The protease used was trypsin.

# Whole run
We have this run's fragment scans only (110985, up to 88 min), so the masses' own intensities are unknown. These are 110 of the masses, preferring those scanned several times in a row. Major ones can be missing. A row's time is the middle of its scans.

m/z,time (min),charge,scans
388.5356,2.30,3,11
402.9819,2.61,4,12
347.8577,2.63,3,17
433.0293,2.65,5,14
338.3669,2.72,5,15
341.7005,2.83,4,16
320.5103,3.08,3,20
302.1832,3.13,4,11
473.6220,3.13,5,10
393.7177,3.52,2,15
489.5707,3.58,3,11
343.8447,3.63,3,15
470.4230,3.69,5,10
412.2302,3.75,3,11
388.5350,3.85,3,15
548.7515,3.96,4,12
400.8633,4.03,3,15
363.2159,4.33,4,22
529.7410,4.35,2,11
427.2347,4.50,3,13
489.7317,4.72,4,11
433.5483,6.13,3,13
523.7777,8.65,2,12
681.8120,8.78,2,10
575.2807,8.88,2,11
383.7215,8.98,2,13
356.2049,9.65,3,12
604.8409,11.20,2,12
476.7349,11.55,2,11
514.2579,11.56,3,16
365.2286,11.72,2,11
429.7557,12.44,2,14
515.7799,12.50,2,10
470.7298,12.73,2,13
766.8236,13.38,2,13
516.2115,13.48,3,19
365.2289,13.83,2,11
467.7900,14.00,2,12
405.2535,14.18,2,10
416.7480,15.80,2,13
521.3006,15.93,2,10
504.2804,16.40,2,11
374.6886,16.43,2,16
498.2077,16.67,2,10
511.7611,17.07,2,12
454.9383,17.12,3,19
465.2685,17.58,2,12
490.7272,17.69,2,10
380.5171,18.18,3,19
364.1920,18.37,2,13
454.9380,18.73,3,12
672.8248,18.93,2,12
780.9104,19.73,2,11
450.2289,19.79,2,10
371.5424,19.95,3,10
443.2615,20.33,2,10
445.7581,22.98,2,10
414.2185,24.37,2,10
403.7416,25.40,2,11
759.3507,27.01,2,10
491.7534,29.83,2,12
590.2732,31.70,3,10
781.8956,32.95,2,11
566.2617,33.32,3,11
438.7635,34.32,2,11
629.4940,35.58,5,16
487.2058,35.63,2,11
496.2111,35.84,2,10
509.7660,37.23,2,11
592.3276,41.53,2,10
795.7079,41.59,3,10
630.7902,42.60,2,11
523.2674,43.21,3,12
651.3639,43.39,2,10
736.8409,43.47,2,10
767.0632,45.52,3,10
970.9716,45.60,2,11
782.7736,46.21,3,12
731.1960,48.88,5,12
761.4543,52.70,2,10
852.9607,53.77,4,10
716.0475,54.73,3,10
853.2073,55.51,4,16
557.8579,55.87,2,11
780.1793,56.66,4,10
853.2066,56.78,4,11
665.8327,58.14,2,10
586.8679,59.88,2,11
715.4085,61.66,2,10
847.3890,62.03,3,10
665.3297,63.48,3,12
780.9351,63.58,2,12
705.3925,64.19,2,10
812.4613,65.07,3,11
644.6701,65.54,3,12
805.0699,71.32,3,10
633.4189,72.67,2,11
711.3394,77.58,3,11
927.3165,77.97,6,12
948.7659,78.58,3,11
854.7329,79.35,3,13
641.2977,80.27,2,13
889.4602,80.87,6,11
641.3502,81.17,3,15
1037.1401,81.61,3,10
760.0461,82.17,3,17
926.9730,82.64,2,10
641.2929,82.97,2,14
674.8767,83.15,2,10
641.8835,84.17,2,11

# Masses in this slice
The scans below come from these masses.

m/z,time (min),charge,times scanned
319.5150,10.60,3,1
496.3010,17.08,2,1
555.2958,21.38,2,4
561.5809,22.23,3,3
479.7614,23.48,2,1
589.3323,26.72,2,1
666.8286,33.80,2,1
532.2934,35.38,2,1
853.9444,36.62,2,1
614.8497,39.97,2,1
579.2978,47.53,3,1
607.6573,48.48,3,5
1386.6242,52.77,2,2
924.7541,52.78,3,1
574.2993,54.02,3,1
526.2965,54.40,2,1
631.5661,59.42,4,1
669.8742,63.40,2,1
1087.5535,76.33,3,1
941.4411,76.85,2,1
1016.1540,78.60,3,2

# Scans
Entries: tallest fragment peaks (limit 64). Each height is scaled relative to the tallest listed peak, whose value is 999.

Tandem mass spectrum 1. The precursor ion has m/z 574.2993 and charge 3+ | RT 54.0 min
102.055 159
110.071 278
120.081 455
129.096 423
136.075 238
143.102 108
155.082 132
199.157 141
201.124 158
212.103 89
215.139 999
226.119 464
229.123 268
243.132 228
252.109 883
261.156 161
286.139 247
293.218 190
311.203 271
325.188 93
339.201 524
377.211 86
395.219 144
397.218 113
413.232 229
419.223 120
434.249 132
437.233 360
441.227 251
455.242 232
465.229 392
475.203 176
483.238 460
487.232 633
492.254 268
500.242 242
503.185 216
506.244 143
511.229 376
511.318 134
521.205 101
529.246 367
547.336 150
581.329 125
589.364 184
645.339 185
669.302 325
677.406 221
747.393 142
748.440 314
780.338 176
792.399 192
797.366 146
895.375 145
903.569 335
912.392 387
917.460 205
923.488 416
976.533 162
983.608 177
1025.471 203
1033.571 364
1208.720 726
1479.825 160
Interpreted peaks: 506.244 -> y4, 669.302 -> y5 +Y, 797.366 -> y6 +Q, 912.392 -> y7 +D, 1025.471 -> y8 +L, 243.132 -> b2 +EI, 581.329 -> b6, 780.338 -> y6-NH3, 895.375 -> y7-NH3, 1033.571 -> b10-NH3, 102.055 -> a1, 215.139 -> a2, 226.119 -> internal PGA, 339.201 -> internal IPGA, 136.075 -> imm. Y
Suggested sequence: EIPGAIILDQYNNMK selected as M+2 (0.99)

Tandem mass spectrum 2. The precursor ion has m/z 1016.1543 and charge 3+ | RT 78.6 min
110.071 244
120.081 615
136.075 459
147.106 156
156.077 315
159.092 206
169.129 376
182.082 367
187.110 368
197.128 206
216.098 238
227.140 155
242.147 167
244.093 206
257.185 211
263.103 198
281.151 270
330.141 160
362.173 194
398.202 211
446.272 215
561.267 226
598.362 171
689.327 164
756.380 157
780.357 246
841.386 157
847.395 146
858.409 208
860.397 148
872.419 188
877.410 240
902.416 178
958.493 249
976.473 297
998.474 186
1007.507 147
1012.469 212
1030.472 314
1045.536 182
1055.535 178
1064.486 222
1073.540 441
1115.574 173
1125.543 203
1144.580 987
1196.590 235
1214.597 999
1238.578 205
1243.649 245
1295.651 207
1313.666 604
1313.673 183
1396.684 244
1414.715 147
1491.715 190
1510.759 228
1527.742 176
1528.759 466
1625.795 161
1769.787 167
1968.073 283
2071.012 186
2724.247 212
Interpreted peaks: 182.082 -> y1 +Y, 281.151 -> y2 +V, 244.093 -> b2 +EN, 902.416 -> b7, 1030.472 -> b8 +Q, 1214.597 -> b10 +LA, 1313.666 -> b11 +V, 1414.715 -> b12 +T, 1528.759 -> b13 +N, 1012.469 -> b8-H2O, 1125.543 -> b9-H2O, 1196.590 -> b10-H2O, 1295.651 -> b11-H2O, 1510.759 -> b13-H2O, 2071.012 -> b18-H2O, 216.098 -> a2, 187.110 -> internal VS, 197.128 -> internal PV, 263.103 -> internal FD, 362.173 -> internal VFD, 398.202 -> internal NPVS, 561.267 -> internal PVSNY, 110.071 -> imm. H, 120.081 -> imm. F, 136.075 -> imm. Y
Suggested sequence: ENLFFNHQLAVTNPVSNYTTNVFDVY (0.90)

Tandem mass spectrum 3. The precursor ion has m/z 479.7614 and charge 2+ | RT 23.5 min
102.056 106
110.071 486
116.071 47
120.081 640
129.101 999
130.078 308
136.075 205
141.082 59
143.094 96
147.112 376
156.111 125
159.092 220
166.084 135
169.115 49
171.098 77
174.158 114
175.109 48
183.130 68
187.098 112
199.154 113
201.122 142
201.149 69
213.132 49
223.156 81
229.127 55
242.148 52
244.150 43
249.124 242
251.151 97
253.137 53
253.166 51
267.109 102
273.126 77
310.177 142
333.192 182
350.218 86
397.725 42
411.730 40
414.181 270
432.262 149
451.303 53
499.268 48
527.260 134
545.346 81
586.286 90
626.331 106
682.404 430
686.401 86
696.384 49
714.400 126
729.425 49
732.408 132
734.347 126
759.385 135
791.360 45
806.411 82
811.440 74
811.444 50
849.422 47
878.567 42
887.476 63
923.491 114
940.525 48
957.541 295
Interpreted peaks: 147.112 -> y1 +K, 333.192 -> y2 +W, 432.262 -> y3 +V, 545.346 -> y4 +I, 682.404 -> y5 +H, 811.444 -> y6 +E, 414.181 -> b3 +FEH, 527.260 -> b4 +I, 626.331 -> b5 +V, 129.101 -> y1-H2O, 249.124 -> a2, 499.268 -> a4, 350.218 -> internal HIV, 102.056 -> imm. E, 110.071 -> imm. H, 120.081 -> imm. F, 159.092 -> imm. W
Suggested sequence: FEHIVWK (0.99)

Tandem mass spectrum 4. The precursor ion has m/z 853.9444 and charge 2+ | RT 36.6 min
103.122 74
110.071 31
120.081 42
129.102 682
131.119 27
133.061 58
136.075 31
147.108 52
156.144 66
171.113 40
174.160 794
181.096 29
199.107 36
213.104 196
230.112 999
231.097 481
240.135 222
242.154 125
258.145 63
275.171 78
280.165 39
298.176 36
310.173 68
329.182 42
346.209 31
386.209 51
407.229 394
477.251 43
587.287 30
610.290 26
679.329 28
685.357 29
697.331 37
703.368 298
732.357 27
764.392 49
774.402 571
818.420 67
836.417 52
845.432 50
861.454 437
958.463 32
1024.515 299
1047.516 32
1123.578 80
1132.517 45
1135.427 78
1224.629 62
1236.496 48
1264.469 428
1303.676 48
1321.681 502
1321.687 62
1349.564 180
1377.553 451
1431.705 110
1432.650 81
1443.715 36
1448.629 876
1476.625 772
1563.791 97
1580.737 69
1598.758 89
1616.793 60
Interpreted peaks: 275.171 -> y2 +QK, 346.209 -> y3 +A, 477.251 -> y4 +M, 764.392 -> y7 +SSL, 861.454 -> y8 +P, 1024.515 -> y9 +Y, 1123.578 -> y10 +V, 1224.629 -> y11 +T, 1321.681 -> y12 +P, 258.145 -> b3 +GSI, 386.209 -> b4 +Q, 129.102 -> y1-H2O, 329.182 -> y3-NH3, 1303.676 -> y12-H2O, 240.135 -> b3-H2O, 845.432 -> p-NH3 2+, 136.075 -> imm. Y
Suggested sequence: GSIQPTVYPSSLMAQK (0.99)

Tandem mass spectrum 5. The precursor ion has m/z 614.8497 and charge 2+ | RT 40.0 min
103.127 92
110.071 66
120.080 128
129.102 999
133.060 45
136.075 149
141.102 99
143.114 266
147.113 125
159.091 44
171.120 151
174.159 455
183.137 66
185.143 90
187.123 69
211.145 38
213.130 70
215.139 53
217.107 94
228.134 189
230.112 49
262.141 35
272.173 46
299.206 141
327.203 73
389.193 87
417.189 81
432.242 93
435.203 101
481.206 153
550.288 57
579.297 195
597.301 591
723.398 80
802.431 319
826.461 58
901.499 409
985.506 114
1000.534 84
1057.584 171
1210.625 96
Interpreted peaks: 147.113 -> y1 +K, 262.141 -> y2 +D, 432.242 -> y4 +GL, 802.431 -> y7 +LQE, 901.499 -> y8 +V, 1057.584 -> y10 +GV, 228.134 -> b3 +GLG, 327.203 -> b4 +V, 129.102 -> y1-H2O, 299.206 -> a4
Suggested sequence: GLGVVLQEGLDK selected as M+1 (0.99)

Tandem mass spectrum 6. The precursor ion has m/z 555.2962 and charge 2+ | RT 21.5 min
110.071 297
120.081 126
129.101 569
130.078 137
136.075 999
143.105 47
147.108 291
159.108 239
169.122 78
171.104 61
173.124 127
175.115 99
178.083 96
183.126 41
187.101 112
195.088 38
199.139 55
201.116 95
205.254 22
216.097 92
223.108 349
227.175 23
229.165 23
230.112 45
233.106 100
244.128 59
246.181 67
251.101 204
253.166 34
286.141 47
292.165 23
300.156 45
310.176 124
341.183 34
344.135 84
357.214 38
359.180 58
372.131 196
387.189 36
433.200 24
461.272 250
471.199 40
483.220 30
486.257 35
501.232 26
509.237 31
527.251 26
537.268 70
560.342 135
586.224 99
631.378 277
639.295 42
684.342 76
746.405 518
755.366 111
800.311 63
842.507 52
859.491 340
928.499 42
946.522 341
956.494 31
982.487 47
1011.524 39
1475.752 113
Interpreted peaks: 246.181 -> y2 +VK, 461.272 -> y4 +SQ, 560.342 -> y5 +V, 631.378 -> y6 +A, 746.405 -> y7 +D, 859.491 -> y8 +L, 946.522 -> y9 +S, 251.101 -> b2 +YS, 129.101 -> y1-H2O, 357.214 -> y3-NH3, 223.108 -> a2, 216.097 -> internal SQ, 286.141 -> internal DAV, 300.156 -> internal LDA, 387.189 -> internal SLDA, 136.075 -> imm. Y
Suggested sequence: YSLDAVSQVK (0.99)

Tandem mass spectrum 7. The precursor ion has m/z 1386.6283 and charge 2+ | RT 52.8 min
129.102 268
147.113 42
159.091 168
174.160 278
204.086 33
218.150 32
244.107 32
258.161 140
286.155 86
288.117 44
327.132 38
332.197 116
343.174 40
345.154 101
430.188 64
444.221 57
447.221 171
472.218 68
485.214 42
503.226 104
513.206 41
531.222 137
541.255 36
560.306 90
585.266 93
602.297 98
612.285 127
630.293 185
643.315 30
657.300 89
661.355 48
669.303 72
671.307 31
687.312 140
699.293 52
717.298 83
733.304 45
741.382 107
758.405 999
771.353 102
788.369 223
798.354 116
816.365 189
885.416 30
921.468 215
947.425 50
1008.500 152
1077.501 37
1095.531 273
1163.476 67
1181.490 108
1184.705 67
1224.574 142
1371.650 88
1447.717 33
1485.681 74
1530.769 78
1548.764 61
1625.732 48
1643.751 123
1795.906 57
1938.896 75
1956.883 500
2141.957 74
Interpreted peaks: 147.113 -> y1 +K, 218.150 -> y2 +A, 332.197 -> y3 +N, 447.221 -> y4 +D, 560.306 -> y5 +L, 661.355 -> y6 +T, 758.405 -> y7 +P, 921.468 -> y8 +Y, 1008.500 -> y9 +S, 1095.531 -> y10 +S, 1224.574 -> y11 +E, 1371.650 -> y12 +F, 1485.681 -> y13 +N, 1643.751 -> y15 +GT, 1956.883 -> y18 +PTD, 286.155 -> b2 +WV, 343.174 -> b3 +G, 472.218 -> b4 +E, 630.293 -> b6 +TG, 816.365 -> b7 +W, 129.102 -> y1-H2O, 430.188 -> y4-NH3, 741.382 -> y7-NH3, 1625.732 -> y15-H2O, 1938.896 -> y18-H2O, 612.285 -> b6-H2O, 798.354 -> b7-H2O, 258.161 -> a2, 444.221 -> a4, 602.297 -> a6, 788.369 -> a7, 244.107 -> internal GW, 288.117 -> internal GET, 345.154 -> internal TGW, 159.091 -> imm. W
Suggested sequence: WVGETGWPTDGTNFESSYPTLDNAK (0.99)

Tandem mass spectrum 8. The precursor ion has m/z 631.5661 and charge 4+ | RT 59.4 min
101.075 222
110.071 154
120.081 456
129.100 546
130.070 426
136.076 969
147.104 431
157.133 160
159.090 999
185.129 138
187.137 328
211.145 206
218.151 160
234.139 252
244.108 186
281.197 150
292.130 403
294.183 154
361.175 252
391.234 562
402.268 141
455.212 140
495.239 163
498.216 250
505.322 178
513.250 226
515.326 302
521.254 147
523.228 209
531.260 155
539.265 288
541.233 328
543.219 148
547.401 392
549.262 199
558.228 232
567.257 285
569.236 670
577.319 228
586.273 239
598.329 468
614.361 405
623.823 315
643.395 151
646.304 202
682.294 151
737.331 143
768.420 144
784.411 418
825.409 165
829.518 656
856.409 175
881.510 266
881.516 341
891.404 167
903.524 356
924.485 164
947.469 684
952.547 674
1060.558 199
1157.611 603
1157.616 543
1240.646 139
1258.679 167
Interpreted peaks: 598.329 -> y6, 784.411 -> y7 +W, 947.469 -> y8 +Y, 1060.558 -> y9 +L, 1157.611 -> y10 +P, 292.130 -> b2 +YQ, 569.236 -> b4 +YN, 737.331 -> b6 +PA, 1240.646 -> y11-H2O, 891.404 -> b8-H2O, 110.071 -> imm. H, 136.076 -> imm. Y, 159.090 -> imm. W
Suggested sequence: YQYNPAATIWGTPLYWGHAVSK (0.90)

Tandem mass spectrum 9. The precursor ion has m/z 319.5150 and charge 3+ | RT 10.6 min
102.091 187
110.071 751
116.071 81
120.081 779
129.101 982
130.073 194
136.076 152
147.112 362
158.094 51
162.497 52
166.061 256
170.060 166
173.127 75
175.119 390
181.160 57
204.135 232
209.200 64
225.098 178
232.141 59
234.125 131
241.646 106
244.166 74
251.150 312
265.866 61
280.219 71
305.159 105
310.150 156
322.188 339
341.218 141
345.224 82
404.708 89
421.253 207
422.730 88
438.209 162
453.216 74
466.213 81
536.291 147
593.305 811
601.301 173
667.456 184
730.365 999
Interpreted peaks: 175.119 -> y1 +R, 322.188 -> y2 +F, 593.305 -> y5 +GDV, 730.365 -> y6 +H, 421.253 -> b4, 158.094 -> y1-NH3, 305.159 -> y2-NH3, 251.150 -> internal IH, 110.071 -> imm. H, 120.081 -> imm. F
Suggested sequence: LIHGDVFR (0.99)

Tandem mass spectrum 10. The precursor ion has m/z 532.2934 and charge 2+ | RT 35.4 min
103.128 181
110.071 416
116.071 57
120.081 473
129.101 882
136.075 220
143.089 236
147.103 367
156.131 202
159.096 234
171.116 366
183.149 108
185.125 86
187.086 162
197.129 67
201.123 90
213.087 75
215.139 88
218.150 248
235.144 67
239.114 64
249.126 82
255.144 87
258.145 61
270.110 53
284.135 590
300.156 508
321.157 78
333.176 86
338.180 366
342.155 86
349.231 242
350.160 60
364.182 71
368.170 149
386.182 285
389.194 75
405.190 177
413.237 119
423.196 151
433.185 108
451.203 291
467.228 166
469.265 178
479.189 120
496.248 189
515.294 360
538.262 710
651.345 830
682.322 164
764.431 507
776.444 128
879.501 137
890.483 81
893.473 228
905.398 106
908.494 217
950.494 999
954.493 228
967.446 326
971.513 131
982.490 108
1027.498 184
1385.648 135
Interpreted peaks: 338.180 -> y2 +YR, 467.228 -> y3 +E, 538.262 -> y4 +A, 651.345 -> y5 +L, 764.431 -> y6 +L, 893.473 -> y7 +E, 950.494 -> y8 +G, 171.116 -> b2 +LG, 300.156 -> b3 +E, 413.237 -> b4 +L, 321.157 -> y2-NH3, 136.075 -> imm. Y
Suggested sequence: LGELLAEYR (0.99)

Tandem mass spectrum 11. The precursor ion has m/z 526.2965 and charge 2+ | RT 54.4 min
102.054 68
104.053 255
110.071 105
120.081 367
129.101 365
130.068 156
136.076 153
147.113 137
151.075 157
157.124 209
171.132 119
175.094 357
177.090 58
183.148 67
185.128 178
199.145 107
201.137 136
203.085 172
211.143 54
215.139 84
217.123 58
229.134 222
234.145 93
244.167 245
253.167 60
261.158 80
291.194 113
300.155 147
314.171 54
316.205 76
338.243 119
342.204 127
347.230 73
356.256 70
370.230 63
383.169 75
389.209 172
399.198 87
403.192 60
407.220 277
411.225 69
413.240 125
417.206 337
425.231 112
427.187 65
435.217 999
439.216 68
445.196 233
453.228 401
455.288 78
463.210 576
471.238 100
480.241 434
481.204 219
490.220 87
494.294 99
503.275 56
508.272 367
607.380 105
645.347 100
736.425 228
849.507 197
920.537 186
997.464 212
Interpreted peaks: 147.113 -> y1 +K, 234.145 -> y2 +S, 347.230 -> y3 +L, 494.294 -> y4 +F, 607.380 -> y5 +L, 736.425 -> y6 +E, 849.507 -> y7 +I, 920.537 -> y8 +A, 203.085 -> b2 +MA, 129.101 -> y1-H2O, 102.054 -> imm. E, 104.053 -> imm. M, 120.081 -> imm. F
Suggested sequence: MAIELFLSK (0.99)

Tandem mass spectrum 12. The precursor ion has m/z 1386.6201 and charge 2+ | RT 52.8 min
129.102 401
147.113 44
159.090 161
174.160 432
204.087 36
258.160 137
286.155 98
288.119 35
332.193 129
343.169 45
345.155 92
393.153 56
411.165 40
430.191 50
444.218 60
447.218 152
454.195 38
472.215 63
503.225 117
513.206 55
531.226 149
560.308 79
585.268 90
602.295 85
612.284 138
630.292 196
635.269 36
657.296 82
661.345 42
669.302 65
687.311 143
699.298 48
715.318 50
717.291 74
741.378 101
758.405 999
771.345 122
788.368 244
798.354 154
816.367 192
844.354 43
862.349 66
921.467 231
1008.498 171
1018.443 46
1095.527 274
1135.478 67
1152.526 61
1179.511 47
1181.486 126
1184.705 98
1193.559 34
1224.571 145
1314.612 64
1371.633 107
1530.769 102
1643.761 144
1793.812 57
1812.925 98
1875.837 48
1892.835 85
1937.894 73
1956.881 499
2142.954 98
The same precursor as scan 7 and at about the same time. Shared peaks include scan 7's y7, y8, y9, y10, y11, y12, y15 and y18.
Interpreted peaks: 147.113 -> y1 +K, 332.193 -> y3 +NA, 447.218 -> y4 +D, 560.308 -> y5 +L, 661.345 -> y6 +T, 758.405 -> y7 +P, 921.467 -> y8 +Y, 1008.498 -> y9 +S, 1095.527 -> y10 +S, 1224.571 -> y11 +E, 1371.633 -> y12 +F, 1643.761 -> y15 +GTN, 1956.881 -> y18 +PTD, 2142.954 -> y19 +W, 286.155 -> b2 +WV, 472.215 -> b4 +GE, 630.292 -> b6 +TG, 816.367 -> b7 +W, 129.102 -> y1-H2O, 430.191 -> y4-NH3, 741.378 -> y7-NH3, 612.284 -> b6-H2O, 798.354 -> b7-H2O, 258.160 -> a2, 602.295 -> a6, 788.368 -> a7, 288.119 -> internal GET, 345.155 -> internal TGW, 159.090 -> imm. W
Suggested sequence: WVGETGWPTDGTNFESSYPTLDNAK (0.99)

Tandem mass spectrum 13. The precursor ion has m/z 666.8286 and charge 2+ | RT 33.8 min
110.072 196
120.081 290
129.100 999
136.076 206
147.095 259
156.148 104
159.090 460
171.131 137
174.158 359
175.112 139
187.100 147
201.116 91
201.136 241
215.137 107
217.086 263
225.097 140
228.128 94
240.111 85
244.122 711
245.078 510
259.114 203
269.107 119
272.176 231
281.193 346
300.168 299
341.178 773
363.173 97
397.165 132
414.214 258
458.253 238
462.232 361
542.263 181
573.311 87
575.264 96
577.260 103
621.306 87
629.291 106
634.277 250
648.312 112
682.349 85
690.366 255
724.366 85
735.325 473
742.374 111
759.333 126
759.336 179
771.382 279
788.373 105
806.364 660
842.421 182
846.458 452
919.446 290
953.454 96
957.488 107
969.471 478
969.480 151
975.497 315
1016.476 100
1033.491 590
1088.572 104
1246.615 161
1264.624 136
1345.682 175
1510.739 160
Interpreted peaks: 462.232 -> y4, 577.260 -> y5 +N(deam), 634.277 -> y6 +G, 735.325 -> y7 +T, 806.364 -> y8 +A, 919.446 -> y9 +L, 1033.491 -> y10 +N, 300.168 -> b2 +LW, 414.214 -> b3 +N, 1016.476 -> y10-NH3, 682.349 -> b6-NH3, 272.176 -> a2, 159.090 -> imm. W
Suggested sequence: LWNLATGN(deam)SEAR (0.99)

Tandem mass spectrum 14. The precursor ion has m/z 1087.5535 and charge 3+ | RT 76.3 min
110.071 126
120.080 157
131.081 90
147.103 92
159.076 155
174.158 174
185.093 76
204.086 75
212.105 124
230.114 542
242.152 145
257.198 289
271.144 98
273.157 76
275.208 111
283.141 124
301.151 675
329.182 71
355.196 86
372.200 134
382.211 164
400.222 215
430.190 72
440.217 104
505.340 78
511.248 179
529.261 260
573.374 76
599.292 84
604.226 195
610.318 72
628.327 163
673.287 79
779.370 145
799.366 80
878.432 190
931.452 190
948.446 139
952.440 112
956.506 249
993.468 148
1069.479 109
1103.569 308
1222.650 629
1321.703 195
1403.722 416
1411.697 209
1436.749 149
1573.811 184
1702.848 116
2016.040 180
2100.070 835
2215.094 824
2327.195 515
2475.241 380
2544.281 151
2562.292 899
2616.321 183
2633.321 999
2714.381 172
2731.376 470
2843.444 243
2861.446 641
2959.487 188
Interpreted peaks: 275.208 -> y2 +KK, 573.374 -> y5 +ANL, 1222.650 -> y10, 1321.703 -> y11 +V, 1436.749 -> y12 +D, 1573.811 -> y13 +H, 1702.848 -> y14 +E, 2100.070 -> y18, 2215.094 -> y19 +N(deam), 2475.241 -> y21 +FL, 2562.292 -> y22 +S, 2633.321 -> y23 +A, 2861.446 -> y25 +EV, 159.076 -> b2 +SA, 230.114 -> b3 +A, 301.151 -> b4 +A, 400.222 -> b5 +V, 529.261 -> b6 +E, 628.327 -> b7 +V, 257.198 -> y2-H2O, 956.506 -> y16-NH3 2+, 2544.281 -> y22-H2O, 2616.321 -> y23-NH3, 2714.381 -> y24-H2O, 2843.444 -> y25-H2O, 212.105 -> b3-H2O, 283.141 -> b4-H2O, 382.211 -> b5-H2O, 511.248 -> b6-H2O, 610.318 -> b7-H2O, 131.081 -> a2, 273.157 -> a4, 242.152 -> internal AAV, 110.071 -> imm. H, 120.080 -> imm. F
Suggested sequence: SAAAVEVASFLN(deam)GNIIEHDVPEEFFANLKK (0.90) or SAAAVEVASFLNGN(deam)IIEHDVPEEFFANLKK (0.05)

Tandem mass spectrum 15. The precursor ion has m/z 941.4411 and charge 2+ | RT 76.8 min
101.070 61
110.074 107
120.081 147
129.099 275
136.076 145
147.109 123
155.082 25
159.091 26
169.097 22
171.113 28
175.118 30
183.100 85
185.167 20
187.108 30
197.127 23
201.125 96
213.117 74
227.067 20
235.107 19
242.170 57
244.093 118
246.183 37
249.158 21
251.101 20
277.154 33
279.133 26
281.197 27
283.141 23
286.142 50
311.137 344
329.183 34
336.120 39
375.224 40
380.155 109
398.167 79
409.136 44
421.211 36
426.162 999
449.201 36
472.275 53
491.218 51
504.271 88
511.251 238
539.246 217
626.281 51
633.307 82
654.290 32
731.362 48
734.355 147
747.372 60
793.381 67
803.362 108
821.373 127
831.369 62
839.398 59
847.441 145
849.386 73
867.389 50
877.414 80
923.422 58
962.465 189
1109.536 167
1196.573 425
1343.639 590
Interpreted peaks: 246.183 -> y2 +VK, 375.224 -> y3 +E, 504.271 -> y4 +E, 633.307 -> y5 +E, 734.355 -> y6 +T, 847.441 -> y7 +L, 962.465 -> y8 +D, 1109.536 -> y9 +F, 1196.573 -> y10 +S, 1343.639 -> y11 +F, 311.137 -> b3 +(pyro)-QAQ, 426.162 -> b4 +D, 539.246 -> b5 +I, 877.414 -> y15-NH3 2+, 409.136 -> b4-NH3, 155.082 -> a2, 283.141 -> a3, 398.167 -> a4, 511.251 -> a5, 235.107 -> internal FS, 244.093 -> internal QD, 101.070 -> imm. Q, 120.081 -> imm. F
Suggested sequence: (pyro)-QAQDIFSFDLTEEEVK (0.99)

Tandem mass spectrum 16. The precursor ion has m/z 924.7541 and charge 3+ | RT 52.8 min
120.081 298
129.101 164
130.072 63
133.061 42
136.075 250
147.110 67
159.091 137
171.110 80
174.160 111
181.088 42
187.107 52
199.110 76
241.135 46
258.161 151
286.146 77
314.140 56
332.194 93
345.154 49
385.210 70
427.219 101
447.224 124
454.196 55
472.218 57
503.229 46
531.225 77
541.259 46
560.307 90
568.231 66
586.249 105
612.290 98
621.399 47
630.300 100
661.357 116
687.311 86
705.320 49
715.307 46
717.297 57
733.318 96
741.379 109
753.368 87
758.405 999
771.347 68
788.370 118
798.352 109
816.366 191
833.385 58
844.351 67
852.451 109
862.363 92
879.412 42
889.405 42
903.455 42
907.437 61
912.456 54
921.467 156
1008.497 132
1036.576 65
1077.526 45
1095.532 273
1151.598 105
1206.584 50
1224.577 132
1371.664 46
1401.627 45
Same neutral mass as scan 7, in a different charge state and at about the same time. Recurring here: scan 7's y5, y6, y7, y8, y9, y10, y11 and y12.
Interpreted peaks: 332.194 -> y3 +NAK, 447.224 -> y4 +D, 560.307 -> y5 +L, 661.357 -> y6 +T, 758.405 -> y7 +P, 921.467 -> y8 +Y, 1008.497 -> y9 +S, 1095.532 -> y10 +S, 1224.577 -> y11 +E, 1371.664 -> y12 +F, 472.218 -> b4, 630.300 -> b6 +TG, 816.366 -> b7 +W, 1401.627 -> b13, 129.101 -> y1-H2O, 741.379 -> y7-NH3, 903.455 -> y8-H2O, 1077.526 -> y10-H2O, 1206.584 -> y11-H2O, 798.352 -> b7-H2O, 258.161 -> a2, 199.110 -> internal PT, 427.219 -> internal PTLD, 586.249 -> internal PTDGTN, 120.081 -> imm. F, 136.075 -> imm. Y, 159.091 -> imm. W
Suggested sequence: WVGETGWPTDGTNFESSYPTLDNAK (0.99)

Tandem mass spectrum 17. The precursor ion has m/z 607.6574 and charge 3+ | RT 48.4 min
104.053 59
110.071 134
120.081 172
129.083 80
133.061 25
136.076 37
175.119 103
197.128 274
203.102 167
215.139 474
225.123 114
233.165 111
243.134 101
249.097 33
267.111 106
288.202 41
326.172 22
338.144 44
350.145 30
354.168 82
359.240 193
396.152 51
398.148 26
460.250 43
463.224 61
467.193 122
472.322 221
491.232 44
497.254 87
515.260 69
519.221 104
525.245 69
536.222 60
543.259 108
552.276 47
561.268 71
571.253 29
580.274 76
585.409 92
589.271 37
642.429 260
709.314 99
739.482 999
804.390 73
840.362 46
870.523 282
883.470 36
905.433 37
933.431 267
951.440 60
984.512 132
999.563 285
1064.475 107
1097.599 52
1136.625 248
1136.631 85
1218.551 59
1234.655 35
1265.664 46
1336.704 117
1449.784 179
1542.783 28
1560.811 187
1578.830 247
Interpreted peaks: 175.119 -> y1 +R, 288.202 -> y2 +I, 359.240 -> y3 +A, 472.322 -> y4 +I, 585.409 -> y5 +L, 642.429 -> y6 +G, 739.482 -> y7 +P, 870.523 -> y8 +M, 999.563 -> y9 +E, 1136.625 -> y10 +H, 1265.664 -> y11 +E, 1336.704 -> y12 +A, 1449.784 -> y13 +L, 1578.830 -> y14 +E, 243.134 -> b2 +EI, 951.440 -> b8, 1560.811 -> y14-H2O, 225.123 -> b2-H2O, 354.168 -> b3-H2O, 804.390 -> b7-H2O, 933.431 -> b8-H2O, 1064.475 -> b9-H2O, 1218.551 -> b11-H2O, 215.139 -> a2, 338.144 -> internal AEH, 396.152 -> internal EHE, 398.148 -> internal HEM, 104.053 -> imm. M, 110.071 -> imm. H
Suggested sequence: EIELAEHEMPGLIAIR (0.99)

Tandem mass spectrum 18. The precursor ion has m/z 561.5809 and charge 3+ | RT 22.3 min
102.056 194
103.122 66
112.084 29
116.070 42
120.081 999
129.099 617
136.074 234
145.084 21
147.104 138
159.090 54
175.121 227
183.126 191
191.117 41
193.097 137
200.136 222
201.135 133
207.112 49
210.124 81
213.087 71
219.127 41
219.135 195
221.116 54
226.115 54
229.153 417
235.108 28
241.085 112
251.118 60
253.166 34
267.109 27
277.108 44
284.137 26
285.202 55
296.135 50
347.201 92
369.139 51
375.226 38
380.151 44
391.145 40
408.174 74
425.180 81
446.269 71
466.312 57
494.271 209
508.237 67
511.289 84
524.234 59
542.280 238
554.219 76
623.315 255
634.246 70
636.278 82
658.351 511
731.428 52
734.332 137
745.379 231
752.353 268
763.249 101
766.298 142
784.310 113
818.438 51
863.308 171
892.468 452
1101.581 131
Interpreted peaks: 175.121 -> y1 +R, 347.201 -> y3 +TA, 494.271 -> y4 +F, 623.315 -> y5 +E, 752.353 -> y6 +E, 296.135 -> b3 +SAH, 425.180 -> b4 +E, 554.219 -> b5 +E, 784.310 -> b7 +ET, 766.298 -> b7-H2O, 102.056 -> imm. E, 120.081 -> imm. F
Suggested sequence: SAHEEETFEEFTAR (0.99)

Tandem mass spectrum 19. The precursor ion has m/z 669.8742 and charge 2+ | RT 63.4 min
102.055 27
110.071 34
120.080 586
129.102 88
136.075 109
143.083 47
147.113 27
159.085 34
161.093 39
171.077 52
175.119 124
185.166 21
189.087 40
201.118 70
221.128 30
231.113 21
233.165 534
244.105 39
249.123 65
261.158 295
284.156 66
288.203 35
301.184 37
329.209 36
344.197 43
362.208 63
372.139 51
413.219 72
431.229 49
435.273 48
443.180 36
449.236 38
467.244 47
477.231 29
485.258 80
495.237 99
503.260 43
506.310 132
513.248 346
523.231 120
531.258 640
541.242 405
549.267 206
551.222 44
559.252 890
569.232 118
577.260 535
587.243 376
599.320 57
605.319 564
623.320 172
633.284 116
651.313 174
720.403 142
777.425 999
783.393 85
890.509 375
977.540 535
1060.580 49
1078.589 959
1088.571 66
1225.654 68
Interpreted peaks: 175.119 -> y1 +R, 288.203 -> y2 +L, 435.273 -> y3 +F, 506.310 -> y4 +A, 720.403 -> y6 +DV, 777.425 -> y7 +G, 890.509 -> y8 +L, 977.540 -> y9 +S, 1078.589 -> y10 +T, 1225.654 -> y11 +F, 261.158 -> b2 +LF, 362.208 -> b3 +T, 449.236 -> b4 +S, 1060.580 -> y10-H2O, 344.197 -> b3-H2O, 431.229 -> b4-H2O, 233.165 -> a2, 161.093 -> internal TS-CO, 171.077 -> internal TS-H2O, 189.087 -> internal TS, 221.128 -> internal FT-CO, 231.113 -> internal FT-H2O, 249.123 -> internal FT, 120.080 -> imm. F
Suggested sequence: LFTSLGDVAFLR (0.99)

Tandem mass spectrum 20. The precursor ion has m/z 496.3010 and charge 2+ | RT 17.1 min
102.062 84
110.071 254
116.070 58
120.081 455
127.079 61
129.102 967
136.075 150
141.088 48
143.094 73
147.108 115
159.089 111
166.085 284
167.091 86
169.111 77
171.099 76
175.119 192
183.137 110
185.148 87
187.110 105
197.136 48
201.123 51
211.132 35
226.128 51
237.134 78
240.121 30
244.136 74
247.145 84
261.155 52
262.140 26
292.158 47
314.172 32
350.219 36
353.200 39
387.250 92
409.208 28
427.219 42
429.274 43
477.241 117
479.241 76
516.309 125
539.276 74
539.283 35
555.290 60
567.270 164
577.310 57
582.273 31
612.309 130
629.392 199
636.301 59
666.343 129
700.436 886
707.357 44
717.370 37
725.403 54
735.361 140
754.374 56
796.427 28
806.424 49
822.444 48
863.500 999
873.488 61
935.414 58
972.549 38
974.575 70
Interpreted peaks: 175.119 -> y1 +R, 516.309 -> y4 +EVI, 629.392 -> y5 +L, 700.436 -> y6 +A, 863.500 -> y7 +Y, 314.172 -> internal ALE, 136.075 -> imm. Y
Suggested sequence: KYALEVIR (0.98)

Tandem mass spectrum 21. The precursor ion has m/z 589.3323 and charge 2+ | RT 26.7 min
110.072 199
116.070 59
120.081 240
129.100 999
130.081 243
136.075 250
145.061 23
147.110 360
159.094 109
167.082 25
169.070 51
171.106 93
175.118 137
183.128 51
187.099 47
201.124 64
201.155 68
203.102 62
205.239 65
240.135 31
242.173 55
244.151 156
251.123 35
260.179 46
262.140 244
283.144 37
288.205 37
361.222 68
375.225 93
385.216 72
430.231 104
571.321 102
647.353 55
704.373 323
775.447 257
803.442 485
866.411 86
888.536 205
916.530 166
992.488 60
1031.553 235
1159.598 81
Interpreted peaks: none made
Suggested sequence: none found

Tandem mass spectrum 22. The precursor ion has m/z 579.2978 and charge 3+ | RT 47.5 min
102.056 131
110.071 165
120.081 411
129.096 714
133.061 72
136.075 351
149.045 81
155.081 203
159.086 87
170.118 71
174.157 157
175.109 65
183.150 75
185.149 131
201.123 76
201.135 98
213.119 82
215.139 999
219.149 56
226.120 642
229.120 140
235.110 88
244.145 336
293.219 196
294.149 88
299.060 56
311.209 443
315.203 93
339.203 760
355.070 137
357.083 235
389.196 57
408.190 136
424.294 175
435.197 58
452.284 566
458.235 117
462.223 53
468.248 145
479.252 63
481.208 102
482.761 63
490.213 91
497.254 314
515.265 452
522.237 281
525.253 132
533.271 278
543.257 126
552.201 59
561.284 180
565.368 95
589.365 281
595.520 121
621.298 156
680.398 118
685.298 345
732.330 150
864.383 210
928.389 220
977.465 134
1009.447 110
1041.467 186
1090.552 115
Interpreted peaks: 294.149 -> y2 +M(ox)K, 408.190 -> y3 +N, 522.237 -> y4 +N, 685.298 -> y5 +Y, 928.389 -> y7 +DQ, 1041.467 -> y8 +L, 468.248 -> b5, 458.235 -> y4-CH4SO, 621.298 -> y5-CH4SO, 864.383 -> y7-CH4SO, 1090.552 -> y9-CH4SO, 102.056 -> a1, 215.139 -> a2, 226.120 -> internal PGA, 339.203 -> internal IPGA, 136.075 -> imm. Y
Suggested sequence: EIPGAIILDQYNNM(ox)K selected as M+1 (0.85) or anything else (0.15)

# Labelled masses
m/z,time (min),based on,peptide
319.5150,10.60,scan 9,LIHGDVFR
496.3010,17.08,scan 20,KYALEVIR
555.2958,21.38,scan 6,YSLDAVSQVK
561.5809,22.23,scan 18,SAHEEETFEEFTAR
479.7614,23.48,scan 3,FEHIVWK
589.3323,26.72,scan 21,unassigned
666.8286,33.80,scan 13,LWNLATGN(deam)SEAR
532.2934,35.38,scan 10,LGELLAEYR
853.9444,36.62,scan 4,GSIQPTVYPSSLMAQK
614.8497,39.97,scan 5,GLGVVLQEGLDK selected as M+1
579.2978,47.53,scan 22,EIPGAIILDQYNNM(ox)K selected as M+1
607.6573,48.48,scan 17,EIELAEHEMPGLIAIR
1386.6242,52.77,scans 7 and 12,WVGETGWPTDGTNFESSYPTLDNAK
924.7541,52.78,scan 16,WVGETGWPTDGTNFESSYPTLDNAK
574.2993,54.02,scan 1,EIPGAIILDQYNNMK selected as M+2
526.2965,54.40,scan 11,MAIELFLSK
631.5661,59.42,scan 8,YQYNPAATIWGTPLYWGHAVSK
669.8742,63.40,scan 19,LFTSLGDVAFLR
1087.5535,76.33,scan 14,SAAAVEVASFLN(deam)GNIIEHDVPEEFFANLKK (site uncertain)
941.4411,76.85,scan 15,(pyro)-QAQDIFSFDLTEEEVK
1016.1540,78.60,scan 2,ENLFFNHQLAVTNPVSNYTTNVFDVY